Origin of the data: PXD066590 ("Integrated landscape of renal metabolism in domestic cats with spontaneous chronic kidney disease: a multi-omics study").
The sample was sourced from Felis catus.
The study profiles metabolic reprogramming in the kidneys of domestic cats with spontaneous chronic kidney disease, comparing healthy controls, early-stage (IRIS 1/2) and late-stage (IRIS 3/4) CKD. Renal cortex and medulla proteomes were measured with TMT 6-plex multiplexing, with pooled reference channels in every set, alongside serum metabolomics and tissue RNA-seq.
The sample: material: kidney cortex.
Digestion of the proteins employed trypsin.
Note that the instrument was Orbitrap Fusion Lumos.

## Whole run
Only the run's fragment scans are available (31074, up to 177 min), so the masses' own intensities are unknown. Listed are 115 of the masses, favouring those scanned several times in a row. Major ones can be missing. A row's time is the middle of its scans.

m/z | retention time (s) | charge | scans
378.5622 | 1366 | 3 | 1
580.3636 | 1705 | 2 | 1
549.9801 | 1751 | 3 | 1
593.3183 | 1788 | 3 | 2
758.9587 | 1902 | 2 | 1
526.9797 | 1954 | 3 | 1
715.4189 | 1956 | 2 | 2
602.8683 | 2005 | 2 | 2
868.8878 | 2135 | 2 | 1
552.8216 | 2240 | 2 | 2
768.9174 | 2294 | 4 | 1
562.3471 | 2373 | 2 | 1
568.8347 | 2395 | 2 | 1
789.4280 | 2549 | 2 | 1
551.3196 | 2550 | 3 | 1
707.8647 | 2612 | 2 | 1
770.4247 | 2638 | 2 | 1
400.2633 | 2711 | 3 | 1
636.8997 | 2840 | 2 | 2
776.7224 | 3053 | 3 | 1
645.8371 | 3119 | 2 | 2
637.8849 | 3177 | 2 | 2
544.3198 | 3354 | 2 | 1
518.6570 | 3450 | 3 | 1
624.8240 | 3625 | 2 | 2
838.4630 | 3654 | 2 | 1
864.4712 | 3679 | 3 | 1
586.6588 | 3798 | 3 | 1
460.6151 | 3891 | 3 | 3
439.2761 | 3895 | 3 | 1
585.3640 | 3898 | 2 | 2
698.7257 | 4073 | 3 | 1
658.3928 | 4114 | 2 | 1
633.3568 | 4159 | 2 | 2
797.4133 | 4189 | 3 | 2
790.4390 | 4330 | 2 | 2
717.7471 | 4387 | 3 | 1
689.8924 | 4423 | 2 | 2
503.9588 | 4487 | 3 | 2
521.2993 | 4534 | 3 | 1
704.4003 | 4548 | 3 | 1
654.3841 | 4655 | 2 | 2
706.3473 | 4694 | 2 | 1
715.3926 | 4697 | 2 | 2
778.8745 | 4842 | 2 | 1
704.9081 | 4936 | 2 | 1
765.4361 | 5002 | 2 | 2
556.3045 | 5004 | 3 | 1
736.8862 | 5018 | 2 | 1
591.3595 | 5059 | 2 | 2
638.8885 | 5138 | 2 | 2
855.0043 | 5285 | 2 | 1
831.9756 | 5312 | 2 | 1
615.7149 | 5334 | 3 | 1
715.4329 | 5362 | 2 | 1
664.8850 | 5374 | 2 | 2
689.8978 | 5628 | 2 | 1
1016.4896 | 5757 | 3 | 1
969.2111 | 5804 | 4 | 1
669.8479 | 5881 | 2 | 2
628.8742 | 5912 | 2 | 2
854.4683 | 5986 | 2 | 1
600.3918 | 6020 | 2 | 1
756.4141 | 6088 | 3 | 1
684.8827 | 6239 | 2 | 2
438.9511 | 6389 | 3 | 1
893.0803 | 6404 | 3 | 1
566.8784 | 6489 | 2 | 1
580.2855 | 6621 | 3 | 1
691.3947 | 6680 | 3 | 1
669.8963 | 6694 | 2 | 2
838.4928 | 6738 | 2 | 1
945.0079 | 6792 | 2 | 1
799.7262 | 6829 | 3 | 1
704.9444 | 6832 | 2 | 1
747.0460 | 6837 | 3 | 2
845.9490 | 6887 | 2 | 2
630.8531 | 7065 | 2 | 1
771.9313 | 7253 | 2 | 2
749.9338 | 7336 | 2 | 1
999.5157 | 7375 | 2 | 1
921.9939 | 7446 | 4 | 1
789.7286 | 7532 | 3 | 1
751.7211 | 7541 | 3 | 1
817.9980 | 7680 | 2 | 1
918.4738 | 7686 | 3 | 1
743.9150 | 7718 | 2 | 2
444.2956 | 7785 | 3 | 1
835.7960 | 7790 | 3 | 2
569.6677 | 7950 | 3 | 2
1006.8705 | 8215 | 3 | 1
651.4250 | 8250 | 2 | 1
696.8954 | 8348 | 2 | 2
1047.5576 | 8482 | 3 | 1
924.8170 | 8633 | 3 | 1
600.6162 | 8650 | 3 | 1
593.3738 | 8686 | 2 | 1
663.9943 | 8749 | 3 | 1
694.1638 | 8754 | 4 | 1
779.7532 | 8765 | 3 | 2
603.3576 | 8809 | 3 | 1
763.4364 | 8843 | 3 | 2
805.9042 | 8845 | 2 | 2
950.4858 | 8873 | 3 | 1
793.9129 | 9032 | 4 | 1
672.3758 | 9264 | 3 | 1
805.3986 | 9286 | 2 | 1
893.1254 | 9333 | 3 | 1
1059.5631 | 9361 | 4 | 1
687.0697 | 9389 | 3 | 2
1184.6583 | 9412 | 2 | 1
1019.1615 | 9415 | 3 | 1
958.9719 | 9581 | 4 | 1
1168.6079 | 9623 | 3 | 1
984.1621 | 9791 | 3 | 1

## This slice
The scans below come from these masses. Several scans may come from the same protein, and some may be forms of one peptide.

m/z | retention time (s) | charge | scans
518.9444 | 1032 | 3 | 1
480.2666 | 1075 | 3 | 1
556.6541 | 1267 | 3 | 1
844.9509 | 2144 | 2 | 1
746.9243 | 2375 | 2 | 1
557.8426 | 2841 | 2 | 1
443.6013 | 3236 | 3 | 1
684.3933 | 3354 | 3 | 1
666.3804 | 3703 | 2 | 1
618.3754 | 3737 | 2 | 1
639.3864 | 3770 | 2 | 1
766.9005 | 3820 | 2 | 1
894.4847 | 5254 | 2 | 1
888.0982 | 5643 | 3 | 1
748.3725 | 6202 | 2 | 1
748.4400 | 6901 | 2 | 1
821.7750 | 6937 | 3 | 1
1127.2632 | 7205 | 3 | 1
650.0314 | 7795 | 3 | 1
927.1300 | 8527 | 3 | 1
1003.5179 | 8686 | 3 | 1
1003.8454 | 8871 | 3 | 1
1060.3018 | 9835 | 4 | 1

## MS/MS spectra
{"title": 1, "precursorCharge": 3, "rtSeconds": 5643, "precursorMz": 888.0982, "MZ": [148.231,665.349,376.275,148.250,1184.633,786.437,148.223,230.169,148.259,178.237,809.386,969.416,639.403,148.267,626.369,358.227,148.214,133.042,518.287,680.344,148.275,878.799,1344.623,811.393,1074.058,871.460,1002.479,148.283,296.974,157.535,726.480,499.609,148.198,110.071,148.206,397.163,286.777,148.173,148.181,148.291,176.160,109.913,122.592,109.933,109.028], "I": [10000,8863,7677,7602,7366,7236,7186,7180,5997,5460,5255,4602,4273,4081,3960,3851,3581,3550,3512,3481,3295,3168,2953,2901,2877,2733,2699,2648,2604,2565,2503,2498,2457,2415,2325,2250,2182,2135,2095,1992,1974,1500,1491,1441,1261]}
Peak annotations: [(376.28, "y1"), (626.37, "y3"), (1344.62, "y10"), (358.23, "b1"), (639.40, "b4"), (786.44, "b5"), (133.04, "imm(C(cam))"), (230.17, "whole tag")]
ID: (tmt)-QPAIM(ox)PGQSYGLEDGSC(cam)SYK(tmt)
Confidence: likely
Other candidates: nothing close
Source protein: RRM domain-containing protein (HNRNPL, A0ABI8AAC1), if the peptide is right
Likely interfering peptide: (tmt)-EASYEC(cam)LC(cam)PGGFSGLHC(cam)EK(tmt) [z=3] - y3 665.35, b4 680.34, b5 809.39, b6 969.42

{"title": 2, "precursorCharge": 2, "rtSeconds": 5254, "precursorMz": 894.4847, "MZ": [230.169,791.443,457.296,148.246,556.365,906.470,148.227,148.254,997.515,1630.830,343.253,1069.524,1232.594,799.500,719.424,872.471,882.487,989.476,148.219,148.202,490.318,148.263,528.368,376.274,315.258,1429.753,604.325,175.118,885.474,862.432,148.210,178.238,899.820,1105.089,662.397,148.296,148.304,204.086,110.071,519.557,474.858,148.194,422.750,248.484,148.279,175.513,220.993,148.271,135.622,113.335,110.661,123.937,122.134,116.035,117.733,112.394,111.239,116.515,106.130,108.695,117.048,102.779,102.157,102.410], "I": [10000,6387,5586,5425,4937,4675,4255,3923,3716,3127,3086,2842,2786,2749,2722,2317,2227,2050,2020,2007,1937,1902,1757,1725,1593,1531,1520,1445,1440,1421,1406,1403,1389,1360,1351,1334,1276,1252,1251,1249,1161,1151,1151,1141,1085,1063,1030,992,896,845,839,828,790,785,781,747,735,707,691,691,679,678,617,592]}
Peak annotations: nothing assigned
ID: unidentified

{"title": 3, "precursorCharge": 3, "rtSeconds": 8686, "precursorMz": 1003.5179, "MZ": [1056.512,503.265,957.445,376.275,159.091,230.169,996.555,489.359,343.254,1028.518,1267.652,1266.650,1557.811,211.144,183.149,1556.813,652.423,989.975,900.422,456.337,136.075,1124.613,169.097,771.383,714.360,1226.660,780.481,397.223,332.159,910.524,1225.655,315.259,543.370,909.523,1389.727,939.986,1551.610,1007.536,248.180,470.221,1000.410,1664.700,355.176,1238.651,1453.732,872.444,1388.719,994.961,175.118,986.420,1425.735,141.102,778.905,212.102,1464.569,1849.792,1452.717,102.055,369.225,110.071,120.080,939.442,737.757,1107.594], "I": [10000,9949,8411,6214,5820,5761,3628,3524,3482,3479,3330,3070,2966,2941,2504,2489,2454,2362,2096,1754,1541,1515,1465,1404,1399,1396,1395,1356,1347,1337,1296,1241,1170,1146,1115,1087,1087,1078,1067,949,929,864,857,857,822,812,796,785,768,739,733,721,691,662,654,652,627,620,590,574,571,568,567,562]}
Peak annotations: [(376.28, "y1"), (489.36, "y2"), (652.42, "y3"), (780.48, "y4"), (909.52, "y5"), (996.56, "y6"), (1124.61, "y7"), (1225.66, "y8"), (1388.72, "y9"), (1556.81, "y11"), (778.91, "y11++"), (503.27, "b3"), (714.36, "b5"), (771.38, "b6"), (900.42, "b7"), (957.45, "b8"), (1056.51, "b9"), (1266.65, "b11"), (1452.72, "b12"), (1107.59, "y7-NH3"), (939.44, "b8-H2O"), (1028.52, "a9"), (1238.65, "a11"), (141.10, "internal PA-CO"), (169.10, "internal PA"), (183.15, "internal PL-CO"), (211.14, "internal PL"), (212.10, "internal PN"), (332.16, "internal PAY"), (355.18, "internal WPA"), (397.22, "internal PLW"), (102.06, "imm(E)"), (136.08, "imm(Y)"), (159.09, "imm(W)"), (230.17, "whole tag"), (1226.66, "y8 isotope"), (1267.65, "b11 isotope"), (1389.73, "y9 isotope"), (1453.73, "b12 isotope"), (1557.81, "y11 isotope")]
ID: (tmt)-TGDPNGEGVPLWPAYTQSEQYLK(tmt)
Confidence: confident
Other candidates: nothing close
Source protein: Carboxylesterase 5A (CES5A, Q8I034)

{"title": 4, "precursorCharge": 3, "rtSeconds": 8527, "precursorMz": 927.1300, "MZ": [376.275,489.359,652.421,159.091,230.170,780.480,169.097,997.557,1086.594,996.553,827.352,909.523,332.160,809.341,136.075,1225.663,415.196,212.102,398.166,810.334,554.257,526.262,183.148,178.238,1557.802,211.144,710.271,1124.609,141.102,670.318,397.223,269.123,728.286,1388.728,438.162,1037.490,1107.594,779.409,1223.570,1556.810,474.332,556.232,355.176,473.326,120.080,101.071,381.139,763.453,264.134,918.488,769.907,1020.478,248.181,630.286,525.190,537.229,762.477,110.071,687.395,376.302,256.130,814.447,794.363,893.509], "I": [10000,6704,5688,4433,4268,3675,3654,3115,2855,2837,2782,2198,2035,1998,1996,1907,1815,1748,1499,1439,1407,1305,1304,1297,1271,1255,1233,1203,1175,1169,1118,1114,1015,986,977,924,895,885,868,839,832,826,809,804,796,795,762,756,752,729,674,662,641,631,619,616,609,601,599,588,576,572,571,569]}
Relative to scan 3, the neutral mass is about 229.16 Da lighter. Recurring here: scan 3's y3, y4, y5, y6, y7, y8, y9 and y11. Moved by the same mass: that scan's b8 to 728.29, b9 to 827.35, b11 to 1037.49, b12 to 1223.57.
Peak annotations: [(376.28, "y1"), (489.36, "y2"), (652.42, "y3"), (780.48, "y4"), (909.52, "y5"), (996.55, "y6"), (1124.61, "y7"), (1225.66, "y8"), (1388.73, "y9"), (1556.81, "y11"), (728.29, "b8"), (827.35, "b9"), (1037.49, "b11"), (1223.57, "b12"), (763.45, "y4-NH3"), (1107.59, "y7-NH3"), (769.91, "y11-H2O++"), (525.19, "b6-NH3"), (710.27, "b8-H2O"), (809.34, "b9-H2O"), (141.10, "internal PA-CO"), (169.10, "internal PA"), (183.15, "internal PL-CO"), (211.14, "internal PL"), (212.10, "internal PN"), (269.12, "internal PNG"), (332.16, "internal PAY"), (355.18, "internal WPA"), (397.22, "internal PLW"), (398.17, "internal PNGE"), (554.26, "internal PNGEGV"), (101.07, "imm(Q)"), (136.08, "imm(Y)"), (159.09, "imm(W)"), (230.17, "whole tag"), (997.56, "y6 isotope"), (1557.80, "y11 isotope")]
ID: TGDPNGEGVPLWPAYTQSEQYLK(tmt)
Confidence: confident
Other candidates: nothing close
Source protein: Carboxylesterase 5A (CES5A, Q8I034)

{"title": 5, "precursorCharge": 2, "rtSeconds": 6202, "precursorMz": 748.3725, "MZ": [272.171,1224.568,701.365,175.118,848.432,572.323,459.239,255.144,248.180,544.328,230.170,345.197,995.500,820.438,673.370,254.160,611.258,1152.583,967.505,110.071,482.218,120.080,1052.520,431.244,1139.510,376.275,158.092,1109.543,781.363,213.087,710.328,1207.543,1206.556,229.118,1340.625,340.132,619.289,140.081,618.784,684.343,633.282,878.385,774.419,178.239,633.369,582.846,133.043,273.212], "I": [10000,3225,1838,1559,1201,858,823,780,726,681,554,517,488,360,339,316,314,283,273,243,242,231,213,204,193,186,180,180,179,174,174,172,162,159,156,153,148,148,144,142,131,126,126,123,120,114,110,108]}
Peak annotations: [(175.12, "y1"), (272.17, "y2"), (345.20, "b1"), (459.24, "b2"), (572.32, "b3"), (701.37, "b4"), (848.43, "b5"), (995.50, "b6"), (1052.52, "b7"), (1109.54, "b8"), (1224.57, "b9"), (158.09, "y1-NH3"), (254.16, "y2-H2O"), (255.14, "y2-NH3"), (684.34, "b4-NH3"), (1206.56, "b9-H2O"), (1207.54, "b9-NH3"), (431.24, "a2"), (544.33, "a3"), (673.37, "a4"), (820.44, "a5"), (967.51, "a6"), (213.09, "internal DP"), (120.08, "imm(F)"), (230.17, "whole tag")]
ID: (tmt)-DNIEFFGGDPR
Confidence: confident
Other candidates: nothing close
Source protein: Carboxylesterase 5A (CES5A, Q8I034)

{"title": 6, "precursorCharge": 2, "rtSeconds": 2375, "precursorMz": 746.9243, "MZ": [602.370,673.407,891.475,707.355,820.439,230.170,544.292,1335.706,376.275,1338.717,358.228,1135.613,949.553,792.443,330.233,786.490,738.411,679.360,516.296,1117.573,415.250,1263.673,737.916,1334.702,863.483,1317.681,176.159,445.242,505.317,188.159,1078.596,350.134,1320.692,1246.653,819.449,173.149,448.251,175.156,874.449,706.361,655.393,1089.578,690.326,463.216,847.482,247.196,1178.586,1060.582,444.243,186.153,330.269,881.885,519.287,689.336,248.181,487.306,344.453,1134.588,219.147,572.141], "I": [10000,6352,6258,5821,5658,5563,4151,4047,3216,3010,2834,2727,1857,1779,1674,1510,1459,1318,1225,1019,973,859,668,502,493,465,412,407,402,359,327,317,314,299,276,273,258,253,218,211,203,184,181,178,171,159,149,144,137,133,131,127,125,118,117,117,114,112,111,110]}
Peak annotations: [(376.28, "y1"), (505.32, "y2"), (602.37, "y3"), (949.55, "y6"), (1078.60, "y7"), (415.25, "b2"), (544.29, "b3"), (891.48, "b6"), (1117.57, "b8"), (487.31, "y2-H2O"), (1060.58, "y7-H2O"), (874.45, "b6-NH3"), (516.30, "a3"), (863.48, "a6"), (1089.58, "a8"), (737.92, "parent-H2O++"), (738.41, "parent-NH3++"), (445.24, "internal VFTP"), (230.17, "whole tag")]
ID: (tmt)-GQEVFTPEK(tmt)
Confidence: likely
Other candidates: nothing close

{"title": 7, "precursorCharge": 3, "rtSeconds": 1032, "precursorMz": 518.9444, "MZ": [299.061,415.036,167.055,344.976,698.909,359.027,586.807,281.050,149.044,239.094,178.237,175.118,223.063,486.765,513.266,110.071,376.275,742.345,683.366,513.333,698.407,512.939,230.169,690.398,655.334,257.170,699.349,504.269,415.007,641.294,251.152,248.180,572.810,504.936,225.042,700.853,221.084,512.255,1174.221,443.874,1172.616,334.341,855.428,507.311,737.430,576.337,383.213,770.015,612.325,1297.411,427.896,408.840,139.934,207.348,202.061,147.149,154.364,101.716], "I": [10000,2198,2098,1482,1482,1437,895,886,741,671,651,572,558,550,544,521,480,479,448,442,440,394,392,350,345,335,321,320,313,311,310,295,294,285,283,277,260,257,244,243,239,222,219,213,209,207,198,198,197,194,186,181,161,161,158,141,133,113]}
Peak annotations: [(175.12, "y1"), (383.21, "y3"), (512.26, "y4"), (641.29, "y5"), (742.35, "y6"), (855.43, "y7"), (251.15, "b2++"), (1172.62, "b8"), (586.81, "b8++"), (655.33, "b9++"), (612.33, "b3-NH3"), (683.37, "b4-NH3"), (512.94, "parent-H2O+++"), (513.27, "parent-NH3+++"), (110.07, "imm(H)"), (230.17, "whole tag")]
ID: (tmt)-RDQALTEEHAR
Confidence: confident
Other candidates: nothing close
Source protein: Actinin alpha 1 (ACTN1, A0ABI8ADT8)

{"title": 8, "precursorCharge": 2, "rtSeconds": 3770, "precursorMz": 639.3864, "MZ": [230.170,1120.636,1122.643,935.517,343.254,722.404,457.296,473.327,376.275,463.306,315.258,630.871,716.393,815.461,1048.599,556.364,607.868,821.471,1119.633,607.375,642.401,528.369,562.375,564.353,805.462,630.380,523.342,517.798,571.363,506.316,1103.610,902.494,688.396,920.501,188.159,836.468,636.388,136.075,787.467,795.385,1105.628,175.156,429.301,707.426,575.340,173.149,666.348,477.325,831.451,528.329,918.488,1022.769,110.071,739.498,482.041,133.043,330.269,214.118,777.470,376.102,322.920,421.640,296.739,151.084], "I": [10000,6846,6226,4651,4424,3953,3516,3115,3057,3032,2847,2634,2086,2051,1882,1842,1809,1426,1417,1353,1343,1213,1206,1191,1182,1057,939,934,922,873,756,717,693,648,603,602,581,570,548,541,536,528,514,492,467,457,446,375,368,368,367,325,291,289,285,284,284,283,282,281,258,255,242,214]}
Peak annotations: [(376.28, "y1"), (463.31, "y2"), (562.38, "y3"), (722.40, "y4"), (821.47, "y5"), (935.52, "y6"), (343.25, "b1"), (457.30, "b2"), (556.36, "b3"), (716.39, "b4"), (815.46, "b5"), (902.49, "b6"), (918.49, "y6-NH3"), (315.26, "a1"), (429.30, "a2"), (528.37, "a3"), (688.40, "a4"), (787.47, "a5"), (630.38, "parent-H2O++"), (630.87, "parent-NH3++"), (214.12, "internal NV"), (133.04, "imm(C(cam))"), (230.17, "whole tag")]
ID: (tmt)-LNVC(cam)VSK(tmt)
Confidence: confident
Other candidates: nothing close
Source protein: RRM domain-containing protein (HNRNPL, A0ABI8AAC1)

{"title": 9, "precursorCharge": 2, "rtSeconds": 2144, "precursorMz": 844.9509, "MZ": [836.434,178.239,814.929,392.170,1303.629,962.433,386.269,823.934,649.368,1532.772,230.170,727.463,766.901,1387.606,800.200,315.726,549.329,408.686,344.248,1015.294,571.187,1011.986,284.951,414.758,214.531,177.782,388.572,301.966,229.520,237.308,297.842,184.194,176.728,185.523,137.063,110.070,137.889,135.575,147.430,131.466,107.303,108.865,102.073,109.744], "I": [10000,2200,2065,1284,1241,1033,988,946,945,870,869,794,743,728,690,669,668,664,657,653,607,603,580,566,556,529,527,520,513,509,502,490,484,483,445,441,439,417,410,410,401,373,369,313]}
Peak annotations: [(392.17, "y3"), (962.43, "y8"), (1303.63, "y11"), (386.27, "b1"), (727.46, "b4"), (549.33, "b7++"), (649.37, "b9++"), (408.69, "y7-NH3++"), (836.43, "parent-NH3++"), (230.17, "whole tag")]
ID: (tmt)-RLVEEQLAEC(cam)GR
Confidence: probable
Other candidates: nothing close
Source protein: Plasmalemma vesicle associated protein (PLVAP, A0ABI8A7S7)

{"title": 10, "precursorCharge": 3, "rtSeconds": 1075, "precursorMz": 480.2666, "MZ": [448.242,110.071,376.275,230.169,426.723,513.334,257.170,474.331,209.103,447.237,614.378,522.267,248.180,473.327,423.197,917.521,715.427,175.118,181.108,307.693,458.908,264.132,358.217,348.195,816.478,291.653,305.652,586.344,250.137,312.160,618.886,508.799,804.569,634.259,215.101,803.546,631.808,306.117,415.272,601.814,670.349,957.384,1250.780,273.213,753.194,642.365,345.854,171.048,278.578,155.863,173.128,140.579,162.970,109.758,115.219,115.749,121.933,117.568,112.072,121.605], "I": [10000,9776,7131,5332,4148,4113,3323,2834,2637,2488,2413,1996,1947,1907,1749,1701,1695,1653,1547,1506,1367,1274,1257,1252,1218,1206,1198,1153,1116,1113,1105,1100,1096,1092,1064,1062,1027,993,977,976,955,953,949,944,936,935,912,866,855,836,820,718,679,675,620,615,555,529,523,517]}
Peak annotations: [(376.28, "y1"), (513.33, "y2"), (257.17, "y2++"), (614.38, "y3"), (307.69, "y3++"), (715.43, "y4"), (358.22, "y4++"), (816.48, "y5"), (917.52, "y6"), (508.80, "y7++"), (209.10, "b2"), (423.20, "b4"), (522.27, "b5"), (312.16, "b6++"), (642.37, "y10-H2O++"), (306.12, "b3-H2O"), (181.11, "a2"), (215.10, "internal DV"), (110.07, "imm(H)"), (230.17, "whole tag")]
ID: HADVVTTTTHK(tmt)
Confidence: confident
Other candidates: nothing close
Source protein: Serine hydroxymethyltransferase (SHMT2, A0ABI7YGU1)

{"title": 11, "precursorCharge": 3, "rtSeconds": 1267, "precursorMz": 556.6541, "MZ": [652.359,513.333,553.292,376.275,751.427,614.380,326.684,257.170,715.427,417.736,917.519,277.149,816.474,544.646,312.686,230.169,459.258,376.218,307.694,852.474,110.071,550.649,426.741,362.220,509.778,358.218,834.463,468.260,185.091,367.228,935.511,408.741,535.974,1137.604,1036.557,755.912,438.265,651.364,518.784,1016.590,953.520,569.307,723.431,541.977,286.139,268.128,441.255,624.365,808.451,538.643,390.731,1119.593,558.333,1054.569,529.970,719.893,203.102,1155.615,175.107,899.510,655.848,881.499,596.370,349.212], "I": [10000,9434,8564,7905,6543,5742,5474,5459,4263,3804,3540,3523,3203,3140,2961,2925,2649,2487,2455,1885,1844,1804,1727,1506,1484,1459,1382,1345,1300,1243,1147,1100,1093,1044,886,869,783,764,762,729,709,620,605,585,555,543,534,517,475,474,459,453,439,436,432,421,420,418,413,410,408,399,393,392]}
Against scan 10, this peptide measures about 229.16 Da heavier. The peaks in common include scan 10's y2, y2++, y3, y3++, y4, y4++, y5 and y6. Moved by the same mass, divided by the ion's charge: scan 10's b2 to 438.27, b4 to 652.36, b5 to 751.43, b6++ to 426.74.
Peak annotations: [(376.28, "y1"), (513.33, "y2"), (257.17, "y2++"), (614.38, "y3"), (307.69, "y3++"), (715.43, "y4"), (358.22, "y4++"), (816.47, "y5"), (408.74, "y5++"), (917.52, "y6"), (1016.59, "y7"), (558.33, "y8++"), (651.36, "y10++"), (367.23, "b1"), (438.27, "b2"), (553.29, "b3"), (277.15, "b3++"), (652.36, "b4"), (326.68, "b4++"), (751.43, "b5"), (376.22, "b5++"), (852.47, "b6"), (426.74, "b6++"), (953.52, "b7"), (1054.57, "b8"), (1155.62, "b9"), (596.37, "y3-H2O"), (349.21, "y4-H2O++"), (899.51, "y6-H2O"), (834.46, "b6-H2O"), (417.74, "b6-H2O++"), (935.51, "b7-H2O"), (468.26, "b7-H2O++"), (1036.56, "b8-H2O"), (518.78, "b8-H2O++"), (1137.60, "b9-H2O"), (569.31, "b9-H2O++"), (624.37, "a4"), (723.43, "a5"), (550.65, "parent-H2O+++"), (175.11, "internal TT-CO"), (185.09, "internal TT-H2O"), (203.10, "internal TT"), (286.14, "internal ADV"), (110.07, "imm(H)"), (230.17, "whole tag")]
ID: (tmt)-HADVVTTTTHK(tmt)
Confidence: confident
Other candidates: nothing close
Source protein: Serine hydroxymethyltransferase (SHMT2, A0ABI7YGU1)

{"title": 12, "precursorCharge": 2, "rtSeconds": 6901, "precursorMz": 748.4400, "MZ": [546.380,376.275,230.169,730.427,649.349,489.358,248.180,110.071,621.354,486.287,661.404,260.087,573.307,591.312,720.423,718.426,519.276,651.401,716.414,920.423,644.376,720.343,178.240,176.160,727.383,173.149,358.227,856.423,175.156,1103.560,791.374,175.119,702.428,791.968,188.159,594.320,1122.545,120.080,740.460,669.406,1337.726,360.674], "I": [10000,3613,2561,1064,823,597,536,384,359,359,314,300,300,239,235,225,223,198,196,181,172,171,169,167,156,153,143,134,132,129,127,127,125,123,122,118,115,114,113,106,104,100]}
Peak annotations: nothing assigned
ID: none found

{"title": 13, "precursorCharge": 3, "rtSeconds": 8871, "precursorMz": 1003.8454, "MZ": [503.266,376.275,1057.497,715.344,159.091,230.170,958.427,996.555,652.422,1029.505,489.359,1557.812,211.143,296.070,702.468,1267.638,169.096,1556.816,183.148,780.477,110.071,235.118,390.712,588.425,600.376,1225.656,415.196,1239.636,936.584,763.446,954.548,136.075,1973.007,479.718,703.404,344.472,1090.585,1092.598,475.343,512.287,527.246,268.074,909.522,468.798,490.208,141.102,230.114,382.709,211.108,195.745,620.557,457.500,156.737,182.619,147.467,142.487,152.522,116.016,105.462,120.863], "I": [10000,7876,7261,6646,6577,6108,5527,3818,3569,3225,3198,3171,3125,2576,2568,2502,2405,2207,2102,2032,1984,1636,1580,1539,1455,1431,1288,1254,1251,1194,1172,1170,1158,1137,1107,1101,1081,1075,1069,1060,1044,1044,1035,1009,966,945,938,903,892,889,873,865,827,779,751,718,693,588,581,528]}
Relative to scan 3, this peptide measures about 0.98 Da heavier. Shared peaks include that scan's y1, y2, y3, y4, y5, y6, y8 and y11. Shifted by that mass: scan 3's b5 to 715.34, b8 to 958.43, b9 to 1057.50, b11 to 1267.64.
Peak annotations: [(376.28, "y1"), (489.36, "y2"), (652.42, "y3"), (780.48, "y4"), (909.52, "y5"), (996.56, "y6"), (1225.66, "y8"), (1556.82, "y11"), (503.27, "b3"), (715.34, "b5"), (958.43, "b8"), (1057.50, "b9"), (1267.64, "b11"), (1029.51, "a9"), (1239.64, "a11"), (141.10, "internal PA-CO"), (169.10, "internal PA"), (183.15, "internal PL-CO"), (211.14, "internal PL"), (230.11, "internal TQ"), (136.08, "imm(Y)"), (159.09, "imm(W)"), (230.17, "whole tag"), (1557.81, "y11 isotope")]
ID: (tmt)-TGDPN(deam)GEGVPLWPAYTQSEQYLK(tmt)
Confidence: confident
Other candidates: nothing close
Source protein: Carboxylesterase 5A (CES5A, Q8I034)

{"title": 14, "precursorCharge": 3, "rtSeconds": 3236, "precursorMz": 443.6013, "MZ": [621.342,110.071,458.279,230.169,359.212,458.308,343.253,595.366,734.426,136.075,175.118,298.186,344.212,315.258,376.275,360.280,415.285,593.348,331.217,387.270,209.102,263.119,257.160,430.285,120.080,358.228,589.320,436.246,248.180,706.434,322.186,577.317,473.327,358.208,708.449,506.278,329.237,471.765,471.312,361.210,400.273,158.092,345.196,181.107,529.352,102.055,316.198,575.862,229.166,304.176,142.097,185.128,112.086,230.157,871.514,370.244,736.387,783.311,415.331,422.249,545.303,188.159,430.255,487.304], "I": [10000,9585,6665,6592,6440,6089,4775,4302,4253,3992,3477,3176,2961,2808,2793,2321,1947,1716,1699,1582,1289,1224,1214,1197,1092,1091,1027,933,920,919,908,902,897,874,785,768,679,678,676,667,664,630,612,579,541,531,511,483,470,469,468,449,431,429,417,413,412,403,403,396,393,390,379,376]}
Peak annotations: [(175.12, "y1"), (387.27, "y3"), (458.31, "y4"), (595.37, "y5"), (298.19, "y5++"), (708.45, "y6"), (871.51, "y7"), (359.21, "b1"), (458.28, "b2"), (621.34, "b3"), (734.43, "b4"), (436.25, "b5++"), (471.77, "b6++"), (158.09, "y1-NH3"), (257.16, "y2-NH3"), (370.24, "y3-NH3"), (331.22, "a1"), (430.29, "a2"), (593.35, "a3"), (706.43, "a4"), (181.11, "internal HA-CO"), (185.13, "internal AI"), (209.10, "internal HA"), (322.19, "internal LHA"), (102.06, "imm(E)"), (110.07, "imm(H)"), (112.09, "imm(R-NH3)"), (136.08, "imm(Y)"), (230.17, "whole tag")]
ID: (tmt)-EVYLHAIVR
Confidence: confident
Other candidates: nothing close
Source protein: Valine--tRNA ligase (VARS1, A0ABI7Y7N7)

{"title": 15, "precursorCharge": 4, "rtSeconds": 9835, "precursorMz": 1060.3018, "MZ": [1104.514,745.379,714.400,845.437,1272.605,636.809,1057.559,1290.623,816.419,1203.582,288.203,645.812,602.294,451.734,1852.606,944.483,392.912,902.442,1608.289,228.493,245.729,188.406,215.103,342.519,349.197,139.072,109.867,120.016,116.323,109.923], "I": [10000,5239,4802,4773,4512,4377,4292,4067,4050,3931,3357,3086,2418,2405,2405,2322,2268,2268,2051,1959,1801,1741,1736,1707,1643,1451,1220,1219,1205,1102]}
Peak annotations: [(288.20, "y2"), (745.38, "y7"), (816.42, "y8"), (944.48, "y9"), (1057.56, "y10"), (714.40, "b4"), (845.44, "b5"), (1104.51, "b8"), (1203.58, "b9"), (1290.62, "b10"), (1272.61, "b10-H2O"), (215.10, "internal DV")]
ID: (tmt)-ELQNMGSDVSLEVVDN(deam)GLLALQGPTAAQVLQAGVADDLR isolated at M+1
Confidence: likely
Other candidates: nothing close
Source protein: Aminomethyltransferase (AMT, A0ABI7ZV58), if the peptide is right

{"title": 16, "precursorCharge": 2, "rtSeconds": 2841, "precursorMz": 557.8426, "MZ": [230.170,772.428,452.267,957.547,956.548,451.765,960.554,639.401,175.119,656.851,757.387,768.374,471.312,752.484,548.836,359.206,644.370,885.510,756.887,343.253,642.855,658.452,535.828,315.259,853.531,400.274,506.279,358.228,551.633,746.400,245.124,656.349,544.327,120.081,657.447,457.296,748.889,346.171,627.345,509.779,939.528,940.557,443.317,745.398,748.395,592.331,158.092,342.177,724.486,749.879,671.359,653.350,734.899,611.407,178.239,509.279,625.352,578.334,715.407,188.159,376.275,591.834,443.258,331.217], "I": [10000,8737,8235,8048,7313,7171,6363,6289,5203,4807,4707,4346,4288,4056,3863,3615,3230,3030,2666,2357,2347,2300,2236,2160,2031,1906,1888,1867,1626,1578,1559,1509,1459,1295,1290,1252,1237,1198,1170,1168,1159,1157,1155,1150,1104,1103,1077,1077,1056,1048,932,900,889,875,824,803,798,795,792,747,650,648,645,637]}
Peak annotations: [(175.12, "y1"), (644.37, "y6"), (715.41, "y7"), (772.43, "y8"), (343.25, "b1"), (400.27, "b2"), (471.31, "b3"), (639.40, "b5"), (752.48, "b6"), (853.53, "b7"), (940.56, "b8"), (158.09, "y1-NH3"), (245.12, "y2-NH3"), (346.17, "y3-NH3"), (627.35, "y6-NH3"), (315.26, "a1"), (443.32, "a3"), (611.41, "a5"), (724.49, "a6"), (548.84, "parent-H2O++"), (230.17, "whole tag")]
ID: (tmt)-LGAPALTSR
Confidence: confident
Other candidates: nothing close
Source protein: Serine hydroxymethyltransferase (SHMT2, A0ABI7YGU1)

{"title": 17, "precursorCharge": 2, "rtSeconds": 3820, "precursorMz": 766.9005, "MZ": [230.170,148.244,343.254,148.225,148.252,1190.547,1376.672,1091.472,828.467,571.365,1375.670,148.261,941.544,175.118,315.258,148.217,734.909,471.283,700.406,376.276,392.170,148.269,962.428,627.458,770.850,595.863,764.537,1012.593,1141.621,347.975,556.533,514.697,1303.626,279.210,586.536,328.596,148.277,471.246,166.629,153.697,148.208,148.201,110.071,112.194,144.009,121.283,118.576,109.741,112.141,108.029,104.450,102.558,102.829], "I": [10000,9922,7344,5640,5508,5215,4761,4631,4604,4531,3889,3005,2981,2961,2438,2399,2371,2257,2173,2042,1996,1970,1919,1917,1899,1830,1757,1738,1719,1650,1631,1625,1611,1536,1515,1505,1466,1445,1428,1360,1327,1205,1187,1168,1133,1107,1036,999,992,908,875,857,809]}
Compared with scan 9, this peptide measures about 156.10 Da lighter. The peaks in common include that scan's y3 and y8. Shifted by that mass: that scan's b4 to 571.37 (b3 here).
Peak annotations: [(175.12, "y1"), (392.17, "y3"), (962.43, "y8"), (1091.47, "y9"), (1190.55, "y10"), (343.25, "b1"), (571.37, "b3"), (700.41, "b4"), (828.47, "b5"), (941.54, "b6"), (1012.59, "b7"), (1141.62, "b8"), (315.26, "a1"), (230.17, "whole tag")]
ID: (tmt)-LVEEQLAEC(cam)GR
Confidence: confident
Other candidates: nothing close
Source protein: Plasmalemma vesicle associated protein (PLVAP, A0ABI8A7S7)

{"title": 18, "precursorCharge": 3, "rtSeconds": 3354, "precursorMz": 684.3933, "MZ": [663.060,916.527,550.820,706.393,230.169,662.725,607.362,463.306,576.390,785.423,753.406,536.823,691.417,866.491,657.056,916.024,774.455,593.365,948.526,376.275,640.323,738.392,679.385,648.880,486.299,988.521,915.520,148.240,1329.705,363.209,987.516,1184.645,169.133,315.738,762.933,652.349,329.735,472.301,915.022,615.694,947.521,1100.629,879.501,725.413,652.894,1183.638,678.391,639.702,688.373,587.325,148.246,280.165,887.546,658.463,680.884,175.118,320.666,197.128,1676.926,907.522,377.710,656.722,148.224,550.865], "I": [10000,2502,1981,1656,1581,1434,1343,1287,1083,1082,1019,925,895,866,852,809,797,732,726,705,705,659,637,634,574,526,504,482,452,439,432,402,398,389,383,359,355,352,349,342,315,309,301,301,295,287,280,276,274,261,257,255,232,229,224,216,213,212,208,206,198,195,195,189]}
Peak annotations: [(376.28, "y1"), (463.31, "y2"), (576.39, "y3"), (691.42, "y4"), (658.46, "b2"), (329.74, "b2++"), (486.30, "b5++"), (1100.63, "b6"), (550.82, "b6++"), (607.36, "b7++"), (680.88, "b8++"), (738.39, "b9++"), (774.46, "y5-CH4SO"), (1329.71, "y10-CH4SO"), (663.06, "parent-CH4SO+++"), (678.39, "parent-H2O+++"), (230.17, "whole tag")]
ID: (tmt)-AK(tmt)PSEELM(ox)DISK(tmt)
Confidence: confident
Other candidates: nothing close
Source protein: Carboxylesterase 5A (CES5A, Q8I034)

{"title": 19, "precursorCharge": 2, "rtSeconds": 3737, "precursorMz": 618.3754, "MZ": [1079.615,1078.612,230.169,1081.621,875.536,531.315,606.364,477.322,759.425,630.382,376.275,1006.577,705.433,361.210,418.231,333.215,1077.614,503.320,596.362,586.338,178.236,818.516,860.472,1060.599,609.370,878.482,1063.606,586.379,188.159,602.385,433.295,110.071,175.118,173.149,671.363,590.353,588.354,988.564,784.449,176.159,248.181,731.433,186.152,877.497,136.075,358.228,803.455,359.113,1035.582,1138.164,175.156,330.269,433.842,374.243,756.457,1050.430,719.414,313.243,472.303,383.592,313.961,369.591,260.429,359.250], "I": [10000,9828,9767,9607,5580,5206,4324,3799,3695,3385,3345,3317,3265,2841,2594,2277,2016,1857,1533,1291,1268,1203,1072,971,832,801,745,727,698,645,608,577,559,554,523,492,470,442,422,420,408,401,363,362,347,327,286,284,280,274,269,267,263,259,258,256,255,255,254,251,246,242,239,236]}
Peak annotations: [(376.28, "y1"), (477.32, "y2"), (606.36, "y3"), (705.43, "y4"), (818.52, "y5"), (875.54, "y6"), (361.21, "b1"), (418.23, "b2"), (531.32, "b3"), (630.38, "b4"), (759.43, "b5"), (860.47, "b6"), (359.25, "y1-NH3"), (588.35, "y3-H2O"), (333.22, "a1"), (503.32, "a3"), (602.39, "a4"), (731.43, "a5"), (609.37, "parent-H2O++"), (230.17, "whole tag")]
ID: (tmt)-MGLVETK(tmt)
Confidence: confident
Other candidates: nothing close
Source protein: AU RNA binding methylglutaconyl-CoA hydratase (AUH, A0ABI7WX74)

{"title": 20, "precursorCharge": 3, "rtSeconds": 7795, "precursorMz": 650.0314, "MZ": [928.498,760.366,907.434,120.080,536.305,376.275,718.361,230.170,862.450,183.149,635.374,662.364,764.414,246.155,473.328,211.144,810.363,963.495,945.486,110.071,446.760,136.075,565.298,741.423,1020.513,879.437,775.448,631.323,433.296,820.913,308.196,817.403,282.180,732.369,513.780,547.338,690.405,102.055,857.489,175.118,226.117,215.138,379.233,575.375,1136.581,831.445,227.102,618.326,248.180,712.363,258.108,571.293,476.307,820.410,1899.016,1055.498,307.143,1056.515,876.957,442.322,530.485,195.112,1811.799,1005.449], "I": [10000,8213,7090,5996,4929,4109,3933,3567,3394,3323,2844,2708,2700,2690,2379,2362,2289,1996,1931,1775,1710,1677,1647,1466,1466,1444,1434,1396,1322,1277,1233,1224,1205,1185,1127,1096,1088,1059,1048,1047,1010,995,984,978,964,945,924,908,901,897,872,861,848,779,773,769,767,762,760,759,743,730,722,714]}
Peak annotations: [(376.28, "y1"), (433.30, "y2"), (547.34, "y3"), (662.36, "y4"), (775.45, "y5"), (476.31, "b2"), (575.38, "b3"), (690.41, "b4"), (862.45, "b6"), (963.50, "b7"), (945.49, "b7-H2O"), (120.08, "imm(F)"), (230.17, "whole tag")]
ID: (tmt)-FVVDGDTPLIDNGK(tmt)
Confidence: confident
Other candidates: nothing close
Source protein: Unconventional myosin-Id (MYO1E, A0ABI7Y7B4)

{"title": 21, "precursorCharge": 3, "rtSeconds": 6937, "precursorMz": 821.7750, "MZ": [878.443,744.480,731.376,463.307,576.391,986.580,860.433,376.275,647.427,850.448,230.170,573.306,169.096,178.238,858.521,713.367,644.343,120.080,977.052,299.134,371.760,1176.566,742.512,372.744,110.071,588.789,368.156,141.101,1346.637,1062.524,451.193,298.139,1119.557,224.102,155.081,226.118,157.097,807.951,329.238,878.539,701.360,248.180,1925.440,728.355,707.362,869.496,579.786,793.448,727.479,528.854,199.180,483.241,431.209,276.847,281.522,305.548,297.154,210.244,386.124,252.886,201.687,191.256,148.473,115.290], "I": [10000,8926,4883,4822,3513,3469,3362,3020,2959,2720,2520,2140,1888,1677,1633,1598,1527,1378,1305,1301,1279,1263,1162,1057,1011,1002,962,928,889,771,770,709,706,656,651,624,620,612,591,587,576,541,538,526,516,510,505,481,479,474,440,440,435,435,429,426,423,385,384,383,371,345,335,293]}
Peak annotations: [(376.28, "y1"), (463.31, "y2"), (576.39, "y3"), (647.43, "y4"), (744.48, "y5"), (372.74, "y5++"), (858.52, "y6"), (986.58, "y8"), (329.24, "b1"), (573.31, "b3"), (644.34, "b4"), (731.38, "b5"), (878.44, "b6"), (1062.52, "b8"), (1119.56, "b9"), (1176.57, "b10"), (713.37, "b5-H2O"), (860.43, "b6-H2O"), (1346.64, "b12-H2O"), (850.45, "a6"), (141.10, "internal PA-CO"), (169.10, "internal PA"), (299.13, "internal PSGG"), (120.08, "imm(F)"), (230.17, "whole tag")]
ID: (tmt)-VEDASFPSGGSTIGANPALSK(tmt)
Confidence: confident
Other candidates: nothing close
Source protein: WH1 domain-containing protein (SCAF4, A0ABI7WMZ6)

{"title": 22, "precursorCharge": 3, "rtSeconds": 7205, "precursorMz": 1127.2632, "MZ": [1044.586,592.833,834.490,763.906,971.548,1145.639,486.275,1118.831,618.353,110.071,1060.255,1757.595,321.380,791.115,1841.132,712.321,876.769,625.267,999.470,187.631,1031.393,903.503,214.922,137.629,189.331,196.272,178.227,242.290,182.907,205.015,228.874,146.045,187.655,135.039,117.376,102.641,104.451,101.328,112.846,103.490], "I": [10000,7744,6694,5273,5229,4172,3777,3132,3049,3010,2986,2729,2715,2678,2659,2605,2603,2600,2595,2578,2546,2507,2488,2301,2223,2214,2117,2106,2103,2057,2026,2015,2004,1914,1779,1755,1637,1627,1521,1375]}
Peak annotations: [(1044.59, "y7"), (1145.64, "y8"), (834.49, "b5"), (971.55, "b6"), (486.28, "b6++"), (592.83, "b8++"), (763.91, "b12-H2O++"), (110.07, "imm(H)")]
ID: (tmt)-IVQTYHVNMAGTNPYTTITPQEINSK(tmt) isolated at M+1
Confidence: possible
Other candidates: nothing close
Source protein: Actinin alpha 1 (ACTN1, A0ABI8ADT8), if the peptide is right

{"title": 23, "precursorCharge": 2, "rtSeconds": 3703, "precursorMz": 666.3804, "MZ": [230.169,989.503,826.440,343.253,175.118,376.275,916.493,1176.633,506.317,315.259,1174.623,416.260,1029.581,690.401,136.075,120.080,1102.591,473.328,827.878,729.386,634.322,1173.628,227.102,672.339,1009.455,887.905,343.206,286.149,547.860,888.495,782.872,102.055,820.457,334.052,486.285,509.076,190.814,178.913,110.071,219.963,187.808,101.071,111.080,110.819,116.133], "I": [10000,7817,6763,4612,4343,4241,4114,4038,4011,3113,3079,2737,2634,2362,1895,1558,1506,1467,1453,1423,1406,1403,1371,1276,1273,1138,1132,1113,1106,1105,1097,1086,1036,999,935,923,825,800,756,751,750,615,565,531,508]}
Peak annotations: [(175.12, "y1"), (416.26, "y3"), (729.39, "y6"), (826.44, "y7"), (989.50, "y8"), (343.25, "b1"), (506.32, "b2"), (690.40, "b4"), (916.49, "b6"), (1029.58, "b7"), (286.15, "y2-NH3"), (315.26, "a1"), (888.50, "a6"), (227.10, "internal PE"), (101.07, "imm(Q)"), (102.06, "imm(E)"), (136.08, "imm(Y)"), (230.17, "whole tag")]
ID: (tmt)-IYPSPELQR
Confidence: confident
Other candidates: nothing close
Source protein: KIAA1210 (PCLO, A0ABI7VVA1)

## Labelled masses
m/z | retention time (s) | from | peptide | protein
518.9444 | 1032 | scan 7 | (tmt)-RDQALTEEHAR | ACTN1
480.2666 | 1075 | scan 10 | HADVVTTTTHK(tmt) | SHMT2
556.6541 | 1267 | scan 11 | (tmt)-HADVVTTTTHK(tmt) | SHMT2
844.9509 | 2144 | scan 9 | (tmt)-RLVEEQLAEC(cam)GR | PLVAP
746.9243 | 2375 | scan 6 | (tmt)-GQEVFTPEK(tmt) (uncertain) | -
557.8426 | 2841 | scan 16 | (tmt)-LGAPALTSR | SHMT2
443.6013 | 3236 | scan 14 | (tmt)-EVYLHAIVR | VARS1
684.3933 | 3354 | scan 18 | (tmt)-AK(tmt)PSEELM(ox)DISK(tmt) | CES5A
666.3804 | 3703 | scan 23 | (tmt)-IYPSPELQR | PCLO
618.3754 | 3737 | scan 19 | (tmt)-MGLVETK(tmt) | AUH
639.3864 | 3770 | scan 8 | (tmt)-LNVC(cam)VSK(tmt) | HNRNPL
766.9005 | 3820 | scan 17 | (tmt)-LVEEQLAEC(cam)GR | PLVAP
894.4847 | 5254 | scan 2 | unknown | -
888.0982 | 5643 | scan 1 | (tmt)-QPAIM(ox)PGQSYGLEDGSC(cam)SYK(tmt) (uncertain) | HNRNPL, if the peptide is right
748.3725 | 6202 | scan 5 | (tmt)-DNIEFFGGDPR | CES5A
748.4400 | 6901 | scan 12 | unknown | -
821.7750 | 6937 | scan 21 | (tmt)-VEDASFPSGGSTIGANPALSK(tmt) | SCAF4
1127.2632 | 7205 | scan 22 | (tmt)-IVQTYHVNMAGTNPYTTITPQEINSK(tmt) isolated at M+1 (uncertain) | ACTN1, if the peptide is right
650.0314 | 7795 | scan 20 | (tmt)-FVVDGDTPLIDNGK(tmt) | MYO1E
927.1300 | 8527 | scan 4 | TGDPNGEGVPLWPAYTQSEQYLK(tmt) | CES5A
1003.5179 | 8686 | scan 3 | (tmt)-TGDPNGEGVPLWPAYTQSEQYLK(tmt) | CES5A
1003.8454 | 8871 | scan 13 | (tmt)-TGDPN(deam)GEGVPLWPAYTQSEQYLK(tmt) | CES5A
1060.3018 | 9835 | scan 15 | (tmt)-ELQNMGSDVSLEVVDN(deam)GLLALQGPTAAQVLQAGVADDLR isolated at M+1 (uncertain) | AMT, if the peptide is right

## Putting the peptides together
- Scans 3, 4, 5, 13 and 18: 3 peptides of Carboxylesterase 5A (CES5A, Q8I034). These scans cover residues 208-218, 295-306 and 498-520 of its 545 residues.
- Scans 9 and 17: 2 peptides of Plasmalemma vesicle associated protein (PLVAP, A0ABI8A7S7). These scans cover residues 190-201 of its 481 residues.
- Scans 10, 11 and 16: 2 peptides of Serine hydroxymethyltransferase (SHMT2, A0ABI7YGU1). These scans cover residues 598-608 and 754-762 of its 832 residues.